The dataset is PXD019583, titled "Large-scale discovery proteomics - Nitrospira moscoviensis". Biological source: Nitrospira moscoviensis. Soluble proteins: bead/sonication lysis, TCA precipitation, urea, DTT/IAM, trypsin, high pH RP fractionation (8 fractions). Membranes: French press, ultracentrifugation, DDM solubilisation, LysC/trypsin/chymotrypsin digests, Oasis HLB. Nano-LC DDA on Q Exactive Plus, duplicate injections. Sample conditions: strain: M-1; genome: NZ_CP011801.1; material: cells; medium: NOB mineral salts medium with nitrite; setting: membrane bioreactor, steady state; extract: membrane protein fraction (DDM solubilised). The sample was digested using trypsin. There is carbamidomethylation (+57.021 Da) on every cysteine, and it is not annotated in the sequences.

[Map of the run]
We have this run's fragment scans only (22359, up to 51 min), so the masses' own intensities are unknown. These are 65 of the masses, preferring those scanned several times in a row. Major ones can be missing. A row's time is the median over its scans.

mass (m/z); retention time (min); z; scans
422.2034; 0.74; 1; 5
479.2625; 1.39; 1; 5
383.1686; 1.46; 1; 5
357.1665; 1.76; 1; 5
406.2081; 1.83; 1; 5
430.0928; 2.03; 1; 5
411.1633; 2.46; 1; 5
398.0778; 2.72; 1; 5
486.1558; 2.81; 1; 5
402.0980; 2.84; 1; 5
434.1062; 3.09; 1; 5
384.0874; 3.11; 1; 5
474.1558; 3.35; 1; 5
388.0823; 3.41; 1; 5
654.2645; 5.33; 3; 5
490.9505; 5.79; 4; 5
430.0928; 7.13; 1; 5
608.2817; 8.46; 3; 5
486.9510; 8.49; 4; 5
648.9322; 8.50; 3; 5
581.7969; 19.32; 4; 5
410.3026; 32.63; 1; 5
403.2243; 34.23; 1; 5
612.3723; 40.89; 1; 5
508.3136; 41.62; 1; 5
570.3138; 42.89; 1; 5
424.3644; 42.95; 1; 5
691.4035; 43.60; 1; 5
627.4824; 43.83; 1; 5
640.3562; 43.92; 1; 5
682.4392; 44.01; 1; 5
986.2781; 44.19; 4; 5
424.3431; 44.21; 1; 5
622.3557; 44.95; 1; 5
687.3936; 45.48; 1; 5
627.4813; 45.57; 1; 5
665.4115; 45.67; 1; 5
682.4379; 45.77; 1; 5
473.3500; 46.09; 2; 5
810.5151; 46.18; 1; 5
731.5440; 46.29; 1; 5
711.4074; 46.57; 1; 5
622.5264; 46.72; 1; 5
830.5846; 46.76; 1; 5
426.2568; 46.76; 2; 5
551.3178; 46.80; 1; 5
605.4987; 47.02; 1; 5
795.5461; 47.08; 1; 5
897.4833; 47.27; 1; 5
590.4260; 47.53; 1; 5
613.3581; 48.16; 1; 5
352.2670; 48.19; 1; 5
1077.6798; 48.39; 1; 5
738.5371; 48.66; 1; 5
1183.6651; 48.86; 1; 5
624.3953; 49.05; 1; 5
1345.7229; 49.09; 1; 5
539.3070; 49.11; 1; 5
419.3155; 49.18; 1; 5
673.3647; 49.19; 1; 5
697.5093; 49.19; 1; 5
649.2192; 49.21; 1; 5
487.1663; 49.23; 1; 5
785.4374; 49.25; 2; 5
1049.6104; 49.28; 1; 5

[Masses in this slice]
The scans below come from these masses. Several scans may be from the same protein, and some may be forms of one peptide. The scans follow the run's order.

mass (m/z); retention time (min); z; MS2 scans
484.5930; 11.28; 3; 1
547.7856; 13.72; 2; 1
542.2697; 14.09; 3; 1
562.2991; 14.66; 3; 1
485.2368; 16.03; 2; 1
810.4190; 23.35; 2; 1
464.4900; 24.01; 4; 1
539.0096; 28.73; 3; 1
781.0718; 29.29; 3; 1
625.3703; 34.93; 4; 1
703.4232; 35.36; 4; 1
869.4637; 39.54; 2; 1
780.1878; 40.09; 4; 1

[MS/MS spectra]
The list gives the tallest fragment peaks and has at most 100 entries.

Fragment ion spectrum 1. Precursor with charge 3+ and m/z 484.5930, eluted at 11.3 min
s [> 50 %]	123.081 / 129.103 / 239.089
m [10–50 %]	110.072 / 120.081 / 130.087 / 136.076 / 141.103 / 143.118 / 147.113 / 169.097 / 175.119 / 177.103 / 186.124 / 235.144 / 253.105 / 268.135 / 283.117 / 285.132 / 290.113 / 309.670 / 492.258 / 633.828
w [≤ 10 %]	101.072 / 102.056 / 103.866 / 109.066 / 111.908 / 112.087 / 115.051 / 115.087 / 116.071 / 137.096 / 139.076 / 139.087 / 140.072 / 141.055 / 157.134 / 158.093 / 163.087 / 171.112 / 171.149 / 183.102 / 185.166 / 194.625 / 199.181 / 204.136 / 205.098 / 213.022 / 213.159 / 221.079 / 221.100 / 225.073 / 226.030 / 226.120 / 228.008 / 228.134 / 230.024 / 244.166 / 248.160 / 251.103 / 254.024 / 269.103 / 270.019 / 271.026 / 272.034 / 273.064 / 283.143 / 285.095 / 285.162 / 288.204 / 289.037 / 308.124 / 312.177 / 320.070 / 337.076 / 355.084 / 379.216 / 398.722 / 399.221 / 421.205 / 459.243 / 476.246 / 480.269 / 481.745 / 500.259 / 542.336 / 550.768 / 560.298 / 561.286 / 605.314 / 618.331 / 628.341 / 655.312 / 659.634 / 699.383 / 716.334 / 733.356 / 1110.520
Candidate: GKGSYLIDTEGRR, probability 0.99
Fragment ions: 175.12 = y(1) +R, 194.63 = y(3)^2+ +GR, 618.33 = y(5) +TE, 309.67 = y(5)^2+, 733.36 = y(6) +D, 480.27 = y(8)^2+ +LI, 605.31 = y(10)^2+ +SY, 633.83 = y(11)^2+ +G, 186.12 = b(2) +GK, 561.29 = b(11)^2+, 158.09 = y(1)-17, 500.26 = y(4)-17, 716.33 = y(6)-17, 169.10 = b(2)-17, 226.12 = b(3)-17, 459.24 = b(9)-18^2+, 102.06 = immonium E, 112.09 = immonium R-17, 136.08 = immonium Y

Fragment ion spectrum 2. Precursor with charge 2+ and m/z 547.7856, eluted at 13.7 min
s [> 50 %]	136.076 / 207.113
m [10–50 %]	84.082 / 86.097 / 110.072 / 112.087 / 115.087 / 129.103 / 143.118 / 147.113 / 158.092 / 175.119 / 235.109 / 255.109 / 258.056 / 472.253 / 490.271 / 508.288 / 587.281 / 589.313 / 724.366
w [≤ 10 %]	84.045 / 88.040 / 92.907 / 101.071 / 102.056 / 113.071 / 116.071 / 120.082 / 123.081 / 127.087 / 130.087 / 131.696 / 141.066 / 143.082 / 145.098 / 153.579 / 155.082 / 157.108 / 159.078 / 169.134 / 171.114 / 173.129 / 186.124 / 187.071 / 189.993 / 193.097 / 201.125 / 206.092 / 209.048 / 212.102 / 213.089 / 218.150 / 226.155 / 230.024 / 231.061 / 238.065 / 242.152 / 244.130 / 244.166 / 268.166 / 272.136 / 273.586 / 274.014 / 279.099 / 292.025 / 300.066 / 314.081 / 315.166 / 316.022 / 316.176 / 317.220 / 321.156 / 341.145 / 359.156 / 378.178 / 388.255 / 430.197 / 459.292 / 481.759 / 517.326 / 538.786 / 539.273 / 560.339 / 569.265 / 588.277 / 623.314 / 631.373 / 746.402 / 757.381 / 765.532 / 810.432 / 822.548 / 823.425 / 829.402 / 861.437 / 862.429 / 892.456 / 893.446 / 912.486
Candidate: DRVTDIGYR, probability 0.99
Fragment ions: 175.12 = y(1) +R, 508.29 = y(4) +IGY, 623.31 = y(5) +D, 724.37 = y(6) +T, 823.43 = y(7) +V, 490.27 = y(8)^2+ +R, 272.14 = b(2) +DR, 472.25 = b(4) +VT, 587.28 = b(5) +D, 757.38 = b(7) +IG, 157.11 = y(1)-18, 158.09 = y(1)-17, 321.16 = y(2)-17, 378.18 = y(3)-17, 481.76 = y(8)-17^2+, 255.11 = b(2)-17, 569.27 = b(5)-18, 88.04 = a(1), 538.79 = parent-18^2+, 539.27 = parent-17^2+, 143.12 = int. IG-28, 171.11 = int. IG, 173.13 = int. VT-28, 201.13 = int. VT, 86.10 = immonium L/I, 112.09 = immonium R-17, 136.08 = immonium Y

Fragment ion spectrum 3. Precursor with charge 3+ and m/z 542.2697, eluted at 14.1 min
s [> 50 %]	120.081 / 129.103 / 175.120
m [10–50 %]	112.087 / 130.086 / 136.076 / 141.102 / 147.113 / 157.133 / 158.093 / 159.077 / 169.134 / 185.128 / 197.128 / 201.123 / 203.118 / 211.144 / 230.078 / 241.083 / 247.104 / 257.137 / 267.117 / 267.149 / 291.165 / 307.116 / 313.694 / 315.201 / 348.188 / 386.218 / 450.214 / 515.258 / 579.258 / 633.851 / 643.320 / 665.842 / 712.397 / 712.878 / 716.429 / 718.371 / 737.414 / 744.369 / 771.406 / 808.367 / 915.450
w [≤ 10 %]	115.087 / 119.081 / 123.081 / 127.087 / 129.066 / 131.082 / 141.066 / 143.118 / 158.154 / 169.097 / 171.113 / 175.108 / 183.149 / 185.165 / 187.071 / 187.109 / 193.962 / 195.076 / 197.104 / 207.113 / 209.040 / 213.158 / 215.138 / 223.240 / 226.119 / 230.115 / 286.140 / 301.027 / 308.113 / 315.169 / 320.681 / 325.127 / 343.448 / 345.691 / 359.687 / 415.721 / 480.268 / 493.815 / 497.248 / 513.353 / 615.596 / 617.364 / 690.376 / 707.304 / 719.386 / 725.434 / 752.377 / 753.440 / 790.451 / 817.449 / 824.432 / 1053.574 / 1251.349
Candidate: M(ox)FGRPIVTQEQM(ox)R, probability 0.99
Fragment ions: 175.12 = y(1) +R, 450.21 = y(3) +QM(ox), 579.26 = y(4) +E, 707.30 = y(5) +Q, 808.37 = y(6) +T, 665.84 = y(11)^2+, 718.37 = b(6), 359.69 = b(6)^2+, 817.45 = b(7) +V, 158.09 = y(1)-17, 386.22 = y(3)-64, 744.37 = y(6)-64, 1053.57 = y(9)-64, 633.85 = y(11)-64^2+, 753.44 = b(7)-64, 515.26 = b(9)-17^2+, 643.32 = b(11)-18^2+, 267.12 = a(2), 690.38 = a(6), 112.09 = immonium R-17, 120.08 = immonium F

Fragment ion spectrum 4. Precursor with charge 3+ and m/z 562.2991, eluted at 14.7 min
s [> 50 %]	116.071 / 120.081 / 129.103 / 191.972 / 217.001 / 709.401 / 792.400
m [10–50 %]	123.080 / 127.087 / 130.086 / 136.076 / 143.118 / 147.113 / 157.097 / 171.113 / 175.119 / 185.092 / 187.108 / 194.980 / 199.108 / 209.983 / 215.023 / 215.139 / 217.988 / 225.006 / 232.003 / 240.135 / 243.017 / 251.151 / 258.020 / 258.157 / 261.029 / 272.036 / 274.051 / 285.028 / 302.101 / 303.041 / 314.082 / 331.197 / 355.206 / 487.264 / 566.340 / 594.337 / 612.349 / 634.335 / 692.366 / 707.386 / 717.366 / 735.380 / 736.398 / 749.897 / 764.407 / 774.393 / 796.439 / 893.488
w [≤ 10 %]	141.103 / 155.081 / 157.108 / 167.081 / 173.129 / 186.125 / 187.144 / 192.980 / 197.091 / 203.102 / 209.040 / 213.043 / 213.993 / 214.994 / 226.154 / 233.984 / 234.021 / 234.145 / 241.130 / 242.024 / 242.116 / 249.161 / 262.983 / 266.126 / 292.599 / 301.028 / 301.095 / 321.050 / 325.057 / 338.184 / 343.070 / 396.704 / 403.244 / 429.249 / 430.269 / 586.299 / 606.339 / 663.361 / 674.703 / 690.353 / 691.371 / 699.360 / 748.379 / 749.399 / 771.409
Candidate: TRQTFTGPSPTRPAAP, probability 0.99
Fragment ions: 116.07 = y(1) +P, 187.11 = y(2) +A, 612.35 = y(6), 709.40 = y(7) +P, 355.21 = y(7)^2+, 796.44 = y(8) +S, 893.49 = y(9) +P, 258.16 = b(2) +TR, 487.26 = b(4) +QT, 634.34 = b(5) +F, 735.38 = b(6) +T, 792.40 = b(7) +G, 396.70 = b(7)^2+, 749.90 = b(14)^2+, 240.14 = y(3)-18, 594.34 = y(6)-18, 692.37 = y(7)-17, 241.13 = b(2)-17, 717.37 = b(6)-18, 774.39 = b(7)-18, 606.34 = a(5), 707.39 = a(6), 764.41 = a(7), 242.12 = int. GPS, 120.08 = immonium F

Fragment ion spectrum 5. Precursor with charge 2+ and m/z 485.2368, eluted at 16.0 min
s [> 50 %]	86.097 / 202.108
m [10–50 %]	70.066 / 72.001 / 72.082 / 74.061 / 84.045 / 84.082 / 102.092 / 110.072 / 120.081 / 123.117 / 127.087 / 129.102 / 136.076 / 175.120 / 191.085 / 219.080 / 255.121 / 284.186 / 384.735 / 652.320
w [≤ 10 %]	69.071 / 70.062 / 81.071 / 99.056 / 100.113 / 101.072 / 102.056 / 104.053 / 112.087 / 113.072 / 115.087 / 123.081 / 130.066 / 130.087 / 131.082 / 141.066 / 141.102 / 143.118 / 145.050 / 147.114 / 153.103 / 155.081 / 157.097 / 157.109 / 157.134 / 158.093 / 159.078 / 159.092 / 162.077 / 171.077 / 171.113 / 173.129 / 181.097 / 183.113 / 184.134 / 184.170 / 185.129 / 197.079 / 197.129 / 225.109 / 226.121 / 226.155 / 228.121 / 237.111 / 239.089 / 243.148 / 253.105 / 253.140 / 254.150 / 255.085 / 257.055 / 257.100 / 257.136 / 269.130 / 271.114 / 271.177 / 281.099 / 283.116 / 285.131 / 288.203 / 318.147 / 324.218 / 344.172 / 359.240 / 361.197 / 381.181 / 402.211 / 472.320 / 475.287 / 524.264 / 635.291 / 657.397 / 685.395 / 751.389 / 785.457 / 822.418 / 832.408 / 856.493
Candidate: M(ox)AVQYWR, probability 0.99
Fragment ions: 175.12 = y(1) +R, 361.20 = y(2) +W, 524.26 = y(3) +Y, 652.32 = y(4) +Q, 751.39 = y(5) +V, 822.42 = y(6) +A, 219.08 = b(2) +M(ox)A, 318.15 = b(3) +V, 157.11 = y(1)-18, 158.09 = y(1)-17, 344.17 = y(2)-17, 635.29 = y(4)-17, 155.08 = b(2)-64, 254.15 = b(3)-64, 191.09 = a(2), 72.08 = immonium V, 84.05 = immonium Q-17, 101.07 = immonium Q, 104.05 = immonium M, 112.09 = immonium R-17, 136.08 = immonium Y, 159.09 = immonium W

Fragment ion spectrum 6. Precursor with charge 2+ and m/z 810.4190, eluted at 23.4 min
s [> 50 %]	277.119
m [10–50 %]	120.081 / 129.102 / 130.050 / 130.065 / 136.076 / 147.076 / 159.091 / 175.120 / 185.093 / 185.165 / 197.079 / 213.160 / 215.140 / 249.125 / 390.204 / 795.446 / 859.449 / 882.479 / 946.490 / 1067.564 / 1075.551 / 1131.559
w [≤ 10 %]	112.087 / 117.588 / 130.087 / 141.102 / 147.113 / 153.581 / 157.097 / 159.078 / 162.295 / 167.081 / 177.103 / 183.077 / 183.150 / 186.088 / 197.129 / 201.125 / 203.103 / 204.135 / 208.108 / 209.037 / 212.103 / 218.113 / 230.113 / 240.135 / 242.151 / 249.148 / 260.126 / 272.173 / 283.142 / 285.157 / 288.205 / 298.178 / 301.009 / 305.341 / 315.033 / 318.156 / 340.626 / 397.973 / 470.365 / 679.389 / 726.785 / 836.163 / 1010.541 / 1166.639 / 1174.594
Candidate: FELVGQSPAM(ox)QQLR, probability 0.99
Fragment ions: 175.12 = y(1) +R, 288.21 = y(2) +L, 859.45 = y(7), 946.49 = y(8) +S, 1131.56 = y(10) +GQ, 277.12 = b(2) +FE, 390.20 = b(3) +L, 795.45 = y(7)-64, 882.48 = y(8)-64, 1010.54 = y(9)-64, 1067.56 = y(10)-64, 1166.64 = y(11)-64, 249.13 = a(2), 285.16 = int. VGQ, 112.09 = immonium R-17, 120.08 = immonium F

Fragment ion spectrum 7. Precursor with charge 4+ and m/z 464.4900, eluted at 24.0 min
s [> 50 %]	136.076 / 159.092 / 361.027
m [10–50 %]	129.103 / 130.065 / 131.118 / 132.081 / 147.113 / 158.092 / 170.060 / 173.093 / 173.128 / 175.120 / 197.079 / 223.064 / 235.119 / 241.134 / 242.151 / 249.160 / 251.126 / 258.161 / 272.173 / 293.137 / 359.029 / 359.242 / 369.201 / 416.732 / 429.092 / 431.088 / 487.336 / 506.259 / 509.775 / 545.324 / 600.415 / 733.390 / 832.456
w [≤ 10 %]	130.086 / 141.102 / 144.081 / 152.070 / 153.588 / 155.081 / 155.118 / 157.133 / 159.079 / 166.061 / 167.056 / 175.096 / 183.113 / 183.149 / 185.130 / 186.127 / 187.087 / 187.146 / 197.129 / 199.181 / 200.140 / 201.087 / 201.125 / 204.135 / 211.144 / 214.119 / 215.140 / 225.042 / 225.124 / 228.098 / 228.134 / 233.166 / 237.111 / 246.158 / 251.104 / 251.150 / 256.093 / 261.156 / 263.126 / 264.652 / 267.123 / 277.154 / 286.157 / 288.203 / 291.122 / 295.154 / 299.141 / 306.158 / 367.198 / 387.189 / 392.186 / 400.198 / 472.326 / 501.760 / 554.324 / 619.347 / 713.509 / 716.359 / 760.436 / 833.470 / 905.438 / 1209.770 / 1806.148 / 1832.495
Candidate: YLDGTSSIWVNLHGHR, probability 0.99
Fragment ions: 175.12 = y(1) +R, 369.20 = y(3) +GH, 506.26 = y(4) +H, 619.35 = y(5) +L, 733.39 = y(6) +N, 367.20 = y(6)^2+, 832.46 = y(7) +V, 416.73 = y(7)^2+, 509.78 = y(8)^2+ +W, 277.15 = b(2) +YL, 392.19 = b(3) +D, 158.09 = y(1)-17, 295.15 = y(2)-17, 716.36 = y(6)-17, 249.16 = a(2), 387.19 = int. LDGT, 400.20 = int. WVN, 136.08 = immonium Y, 159.09 = immonium W

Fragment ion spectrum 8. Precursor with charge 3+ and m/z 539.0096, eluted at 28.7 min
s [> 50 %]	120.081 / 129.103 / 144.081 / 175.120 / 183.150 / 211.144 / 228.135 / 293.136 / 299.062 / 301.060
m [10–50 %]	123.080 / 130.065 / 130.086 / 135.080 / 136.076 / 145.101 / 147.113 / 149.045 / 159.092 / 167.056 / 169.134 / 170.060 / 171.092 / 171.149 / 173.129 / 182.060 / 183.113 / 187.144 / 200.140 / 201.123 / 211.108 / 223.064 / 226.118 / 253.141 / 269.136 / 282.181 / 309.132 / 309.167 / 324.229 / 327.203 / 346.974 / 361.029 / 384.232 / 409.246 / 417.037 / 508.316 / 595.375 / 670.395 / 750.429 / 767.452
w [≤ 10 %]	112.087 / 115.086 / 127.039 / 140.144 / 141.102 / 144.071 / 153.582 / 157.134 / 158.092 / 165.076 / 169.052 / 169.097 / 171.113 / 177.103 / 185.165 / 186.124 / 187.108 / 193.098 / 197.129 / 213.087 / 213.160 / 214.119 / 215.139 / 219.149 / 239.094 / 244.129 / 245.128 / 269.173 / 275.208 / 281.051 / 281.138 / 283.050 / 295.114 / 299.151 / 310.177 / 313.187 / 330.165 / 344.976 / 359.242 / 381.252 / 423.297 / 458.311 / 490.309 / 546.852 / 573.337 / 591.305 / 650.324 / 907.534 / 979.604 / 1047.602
Candidate: LNVVPIIVPPLRER, probability 0.99
Fragment ions: 175.12 = y(1) +R, 670.40 = y(5), 767.45 = y(6) +P, 384.23 = y(6)^2+, 979.60 = y(8) +IV, 490.31 = y(8)^2+, 546.85 = y(9)^2+ +I, 595.38 = y(10)^2+ +P, 228.14 = b(2) +LN, 327.20 = b(3) +V, 158.09 = y(1)-17, 144.07 = y(2)-17^2+, 750.43 = y(6)-17, 211.11 = b(2)-17, 310.18 = b(3)-17, 409.25 = b(4)-17, 200.14 = a(2), 313.19 = int. NVV, 324.23 = int. PII, 423.30 = int. VPII, 112.09 = immonium R-17

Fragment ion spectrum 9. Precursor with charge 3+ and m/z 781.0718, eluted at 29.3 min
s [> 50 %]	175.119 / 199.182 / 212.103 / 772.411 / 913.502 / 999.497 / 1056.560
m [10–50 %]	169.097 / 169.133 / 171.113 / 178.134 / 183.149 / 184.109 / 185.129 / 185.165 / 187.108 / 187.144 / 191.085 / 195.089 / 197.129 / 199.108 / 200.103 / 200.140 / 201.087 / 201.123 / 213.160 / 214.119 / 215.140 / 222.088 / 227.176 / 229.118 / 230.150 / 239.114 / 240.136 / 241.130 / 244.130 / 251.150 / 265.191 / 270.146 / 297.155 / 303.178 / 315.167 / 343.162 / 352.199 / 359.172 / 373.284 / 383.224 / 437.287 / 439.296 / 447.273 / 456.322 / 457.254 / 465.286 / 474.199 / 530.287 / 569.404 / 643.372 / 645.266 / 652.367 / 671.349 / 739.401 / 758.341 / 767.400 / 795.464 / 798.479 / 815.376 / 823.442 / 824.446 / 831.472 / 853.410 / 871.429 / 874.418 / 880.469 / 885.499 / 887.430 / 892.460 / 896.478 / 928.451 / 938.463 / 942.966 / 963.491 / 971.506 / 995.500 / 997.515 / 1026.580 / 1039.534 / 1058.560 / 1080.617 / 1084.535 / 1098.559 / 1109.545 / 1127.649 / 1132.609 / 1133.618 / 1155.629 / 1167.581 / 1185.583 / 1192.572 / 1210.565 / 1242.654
Candidate: LAYHGDTIGAVSVGNIELFHAR isolated at M+1, probability 0.90
Fragment ions: 175.12 = y(1) +R, 530.29 = y(4) +FHA, 643.37 = y(5) +L, 772.41 = y(6) +E, 885.50 = y(7) +I, 1056.56 = y(9) +GN, 1155.63 = y(10) +V, 1242.65 = y(11) +S, 185.13 = b(2) +LA, 758.34 = b(7), 871.43 = b(8) +I, 928.45 = b(9) +G, 999.50 = b(10) +A, 1098.56 = b(11) +V, 1185.58 = b(12) +S, 671.35 = b(14)^2+ +VG, 1039.53 = y(9)-17, 853.41 = b(8)-18, 1167.58 = b(12)-18, 244.13 = int. SVG, 315.17 = int. GAVS

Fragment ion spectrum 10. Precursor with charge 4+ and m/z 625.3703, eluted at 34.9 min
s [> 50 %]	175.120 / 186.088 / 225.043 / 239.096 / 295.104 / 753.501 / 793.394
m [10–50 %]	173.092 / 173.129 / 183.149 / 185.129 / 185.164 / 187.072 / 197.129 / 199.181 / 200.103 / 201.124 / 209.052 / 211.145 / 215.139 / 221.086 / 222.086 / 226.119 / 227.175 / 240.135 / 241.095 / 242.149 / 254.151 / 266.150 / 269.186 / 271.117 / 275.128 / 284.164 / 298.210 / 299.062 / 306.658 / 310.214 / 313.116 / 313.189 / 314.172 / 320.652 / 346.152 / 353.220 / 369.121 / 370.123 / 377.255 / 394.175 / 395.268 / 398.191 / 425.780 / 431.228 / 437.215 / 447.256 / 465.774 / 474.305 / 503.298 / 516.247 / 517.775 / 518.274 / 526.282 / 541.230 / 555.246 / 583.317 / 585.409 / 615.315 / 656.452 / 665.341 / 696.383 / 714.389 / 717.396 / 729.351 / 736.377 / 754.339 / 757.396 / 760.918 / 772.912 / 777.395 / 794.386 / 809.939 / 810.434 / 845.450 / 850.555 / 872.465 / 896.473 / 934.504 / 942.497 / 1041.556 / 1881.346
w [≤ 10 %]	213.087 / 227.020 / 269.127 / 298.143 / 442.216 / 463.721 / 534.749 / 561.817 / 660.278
Candidate: GQIDKIAHSTLLGLSNPPAILLAR, probability 0.90
Fragment ions: 175.12 = y(1) +R, 585.41 = y(5), 656.45 = y(6) +A, 753.50 = y(7) +P, 377.26 = y(7)^2+, 850.56 = y(8) +P, 425.78 = y(8)^2+, 186.09 = b(2) +GQ, 526.28 = b(10)^2+

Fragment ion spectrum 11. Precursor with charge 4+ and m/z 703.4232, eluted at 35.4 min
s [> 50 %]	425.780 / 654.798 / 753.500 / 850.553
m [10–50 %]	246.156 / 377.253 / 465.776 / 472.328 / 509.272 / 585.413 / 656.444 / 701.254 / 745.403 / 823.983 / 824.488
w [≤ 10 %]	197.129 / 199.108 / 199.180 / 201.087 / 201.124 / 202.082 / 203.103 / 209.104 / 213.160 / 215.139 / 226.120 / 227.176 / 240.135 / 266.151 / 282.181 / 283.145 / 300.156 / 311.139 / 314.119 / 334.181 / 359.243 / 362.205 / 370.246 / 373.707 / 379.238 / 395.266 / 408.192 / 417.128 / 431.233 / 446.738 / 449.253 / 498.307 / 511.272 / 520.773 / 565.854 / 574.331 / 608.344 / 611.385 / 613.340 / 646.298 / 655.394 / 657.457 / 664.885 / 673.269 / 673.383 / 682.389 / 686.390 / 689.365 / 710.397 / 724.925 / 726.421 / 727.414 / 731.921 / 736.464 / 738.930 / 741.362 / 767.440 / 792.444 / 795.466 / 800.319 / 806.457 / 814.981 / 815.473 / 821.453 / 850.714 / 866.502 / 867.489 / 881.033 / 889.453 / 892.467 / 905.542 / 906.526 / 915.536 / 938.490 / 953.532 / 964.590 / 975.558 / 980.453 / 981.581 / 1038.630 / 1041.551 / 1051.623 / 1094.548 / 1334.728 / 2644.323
Relative to scan 10, this peptide measures about 312.21 Da heavier. Shared peaks include scan 10's y(5), y(6), y(7), y(7)^2+, y(8) and y(8)^2+. Shifted by that mass, divided by the ion's charge: scan 10's b(2) to 498.31 (b(5) here), b(10)^2+ to 682.39 (b(13)^2+ here).
Candidate: ALKGQIDKIAHSTLLGLSNPPAILLAR, probability 0.99
Fragment ions: 246.16 = y(2) +AR, 359.24 = y(3) +L, 472.33 = y(4) +L, 585.41 = y(5) +I, 656.44 = y(6) +A, 753.50 = y(7) +P, 377.25 = y(7)^2+, 850.55 = y(8) +P, 425.78 = y(8)^2+, 964.59 = y(9) +N, 1051.62 = y(10) +S, 370.25 = b(4), 498.31 = b(5) +Q, 611.39 = b(6) +I, 726.42 = b(7) +D, 1038.63 = b(10) +KIA, 682.39 = b(13)^2+ +HST, 738.93 = b(14)^2+ +L, 795.47 = b(15)^2+ +L, 823.98 = b(16)^2+ +G, 736.46 = y(7)-17, 673.38 = b(13)-18^2+, 814.98 = b(16)-18^2+, 815.47 = b(16)-17^2+, 915.54 = b(18)-17^2+, 197.13 = int. TL-18, 199.18 = int. LL-28, 201.12 = int. LS, 202.08 = int. SN, 209.10 = int. AH, 215.14 = int. TL, 227.18 = int. LL, 266.15 = int. PPA, 282.18 = int. PAI, 395.27 = int. PAIL, 824.49 = b(16)^2+ isotope

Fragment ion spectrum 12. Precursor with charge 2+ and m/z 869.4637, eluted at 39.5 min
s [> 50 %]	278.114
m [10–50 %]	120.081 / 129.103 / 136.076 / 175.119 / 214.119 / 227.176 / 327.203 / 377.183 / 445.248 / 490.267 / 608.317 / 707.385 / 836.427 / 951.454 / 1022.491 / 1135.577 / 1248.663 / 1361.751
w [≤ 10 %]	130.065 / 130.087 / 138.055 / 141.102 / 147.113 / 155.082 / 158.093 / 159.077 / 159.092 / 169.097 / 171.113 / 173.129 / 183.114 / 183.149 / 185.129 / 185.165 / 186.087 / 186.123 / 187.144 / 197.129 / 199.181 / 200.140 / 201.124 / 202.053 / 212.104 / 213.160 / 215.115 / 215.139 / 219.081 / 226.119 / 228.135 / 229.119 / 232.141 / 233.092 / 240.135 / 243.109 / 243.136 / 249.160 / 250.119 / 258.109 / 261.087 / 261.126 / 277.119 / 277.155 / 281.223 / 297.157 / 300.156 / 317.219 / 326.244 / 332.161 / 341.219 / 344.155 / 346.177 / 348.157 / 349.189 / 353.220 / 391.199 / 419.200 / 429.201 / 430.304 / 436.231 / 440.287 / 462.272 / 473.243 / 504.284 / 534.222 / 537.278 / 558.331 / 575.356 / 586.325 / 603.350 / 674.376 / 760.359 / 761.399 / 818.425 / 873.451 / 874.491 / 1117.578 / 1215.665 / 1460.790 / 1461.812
Candidate: YNVLLIADEVATGFGR, probability 0.99
Fragment ions: 175.12 = y(1) +R, 232.14 = y(2) +G, 436.23 = y(4) +GF, 537.28 = y(5) +T, 608.32 = y(6) +A, 707.39 = y(7) +V, 836.43 = y(8) +E, 951.45 = y(9) +D, 1022.49 = y(10) +A, 1135.58 = y(11) +I, 1248.66 = y(12) +L, 1361.75 = y(13) +L, 278.11 = b(2) +YN, 377.18 = b(3) +V, 490.27 = b(4) +L, 603.35 = b(5) +L, 158.09 = y(1)-17, 215.12 = y(2)-17, 419.20 = y(4)-17, 261.09 = b(2)-17, 473.24 = b(4)-17, 586.33 = b(5)-17, 250.12 = a(2), 349.19 = a(3), 462.27 = a(4), 575.36 = a(5), 159.08 = int. TG, 171.11 = int. VA, 185.13 = int. IA, 185.17 = int. VL-28, 186.12 = int. NV-28, 199.18 = int. LL-28, 201.12 = int. EV-28, 213.16 = int. VL, 214.12 = int. NV, 227.18 = int. LL, 229.12 = int. EV, 300.16 = int. IAD, 326.24 = int. VLL, 327.20 = int. NVL, 429.20 = int. IADE, 440.29 = int. NVLL, 120.08 = immonium F, 136.08 = immonium Y

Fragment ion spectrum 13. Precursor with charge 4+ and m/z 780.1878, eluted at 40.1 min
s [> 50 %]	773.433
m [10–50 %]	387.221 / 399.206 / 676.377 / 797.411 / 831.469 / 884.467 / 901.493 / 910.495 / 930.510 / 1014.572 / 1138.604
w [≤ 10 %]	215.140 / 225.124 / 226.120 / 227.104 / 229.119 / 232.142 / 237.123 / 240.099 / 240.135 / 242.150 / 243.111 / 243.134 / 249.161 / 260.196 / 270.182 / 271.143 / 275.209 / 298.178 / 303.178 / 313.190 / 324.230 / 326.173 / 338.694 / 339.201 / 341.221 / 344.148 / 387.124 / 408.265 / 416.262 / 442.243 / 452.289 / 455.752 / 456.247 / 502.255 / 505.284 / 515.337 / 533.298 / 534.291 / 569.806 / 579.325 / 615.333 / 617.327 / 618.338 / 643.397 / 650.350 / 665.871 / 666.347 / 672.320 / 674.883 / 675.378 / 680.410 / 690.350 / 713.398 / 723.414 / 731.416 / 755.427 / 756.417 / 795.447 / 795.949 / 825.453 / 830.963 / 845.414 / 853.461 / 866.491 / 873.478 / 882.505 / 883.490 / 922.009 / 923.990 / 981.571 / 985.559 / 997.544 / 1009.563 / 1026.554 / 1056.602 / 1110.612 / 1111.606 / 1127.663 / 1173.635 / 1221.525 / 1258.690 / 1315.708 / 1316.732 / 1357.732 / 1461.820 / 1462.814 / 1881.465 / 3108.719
Candidate: HRDLAGFIVEPLIQAAAGMIIQPPGYLAR, probability 0.90
Fragment ions: 579.33 = y(5), 676.38 = y(6) +P, 338.69 = y(6)^2+, 773.43 = y(7) +P, 387.22 = y(7)^2+, 901.49 = y(8) +Q, 1014.57 = y(9) +I, 1127.66 = y(10) +I, 1258.69 = y(11) +M, 1315.71 = y(12) +G, 797.41 = b(7), 399.21 = b(7)^2+, 910.50 = b(8) +I, 455.75 = b(8)^2+, 1009.56 = b(9) +V, 505.28 = b(9)^2+, 1138.60 = b(10) +E, 569.81 = b(10)^2+, 618.34 = b(11)^2+ +P, 674.88 = b(12)^2+ +L, 1461.82 = b(13) +I, 731.42 = b(13)^2+, 795.45 = b(14)^2+ +Q, 830.96 = b(15)^2+ +A, 866.49 = b(16)^2+ +A, 930.51 = b(18)^2+ +AG, 756.42 = y(7)-17, 884.47 = y(8)-17, 997.54 = y(9)-17, 665.87 = b(12)-18^2+, 922.01 = b(18)-17^2+, 981.57 = a(9), 1110.61 = a(10), 226.12 = int. QP, 227.10 = int. EP, 229.12 = int. DL, 242.15 = int. IQ, 271.14 = int. QAA, 313.19 = int. IQA, 324.23 = int. PLI, 326.17 = int. VEP, 339.20 = int. IQP, 452.29 = int. PLIQ, 831.47 = b(15)^2+ isotope, 1111.61 = a(10) isotope, 1462.81 = b(13) isotope

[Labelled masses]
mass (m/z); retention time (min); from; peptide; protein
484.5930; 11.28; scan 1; GKGSYLIDTEGRR; bioA
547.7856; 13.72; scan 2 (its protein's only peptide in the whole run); DRVTDIGYR; Lipoprotein (A0A0K2GEN5) (rests on one peptide)
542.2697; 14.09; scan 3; M(ox)FGRPIVTQEQM(ox)R; hpt
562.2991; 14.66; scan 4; TRQTFTGPSPTRPAAP; Nuclear transport factor 2 family protein (A0A0K2GIX1)
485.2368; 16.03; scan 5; M(ox)AVQYWR; bioA
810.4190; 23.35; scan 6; FELVGQSPAM(ox)QQLR; ntrX
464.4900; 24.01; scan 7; YLDGTSSIWVNLHGHR; bioA
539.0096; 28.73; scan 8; LNVVPIIVPPLRER; ntrX
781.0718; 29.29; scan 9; LAYHGDTIGAVSVGNIELFHAR isolated at M+1; bioA
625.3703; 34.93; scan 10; GQIDKIAHSTLLGLSNPPAILLAR; bioA
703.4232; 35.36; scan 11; ALKGQIDKIAHSTLLGLSNPPAILLAR; bioA
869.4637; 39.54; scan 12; YNVLLIADEVATGFGR; bioA
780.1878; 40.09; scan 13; HRDLAGFIVEPLIQAAAGMIIQPPGYLAR; bioA

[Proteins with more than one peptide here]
- Scans 1, 5, 7, 9, 10, 11, 12 and 13: 8 peptides of Adenosylmethionine-8-amino-7-oxononanoate aminotransferase (bioA, A0A0K2GFS8). These scans cover residues 39-67, 74-100, 129-135, 152-173, 217-245 and 253-268 of its 455 residues.
- Scans 6 and 8: 2 peptides of Nitrogen assimilation regulatory protein NtrX (ntrX, A0A0K2G9K9). These scans cover residues 138-151 and 301-314 of its 464 residues.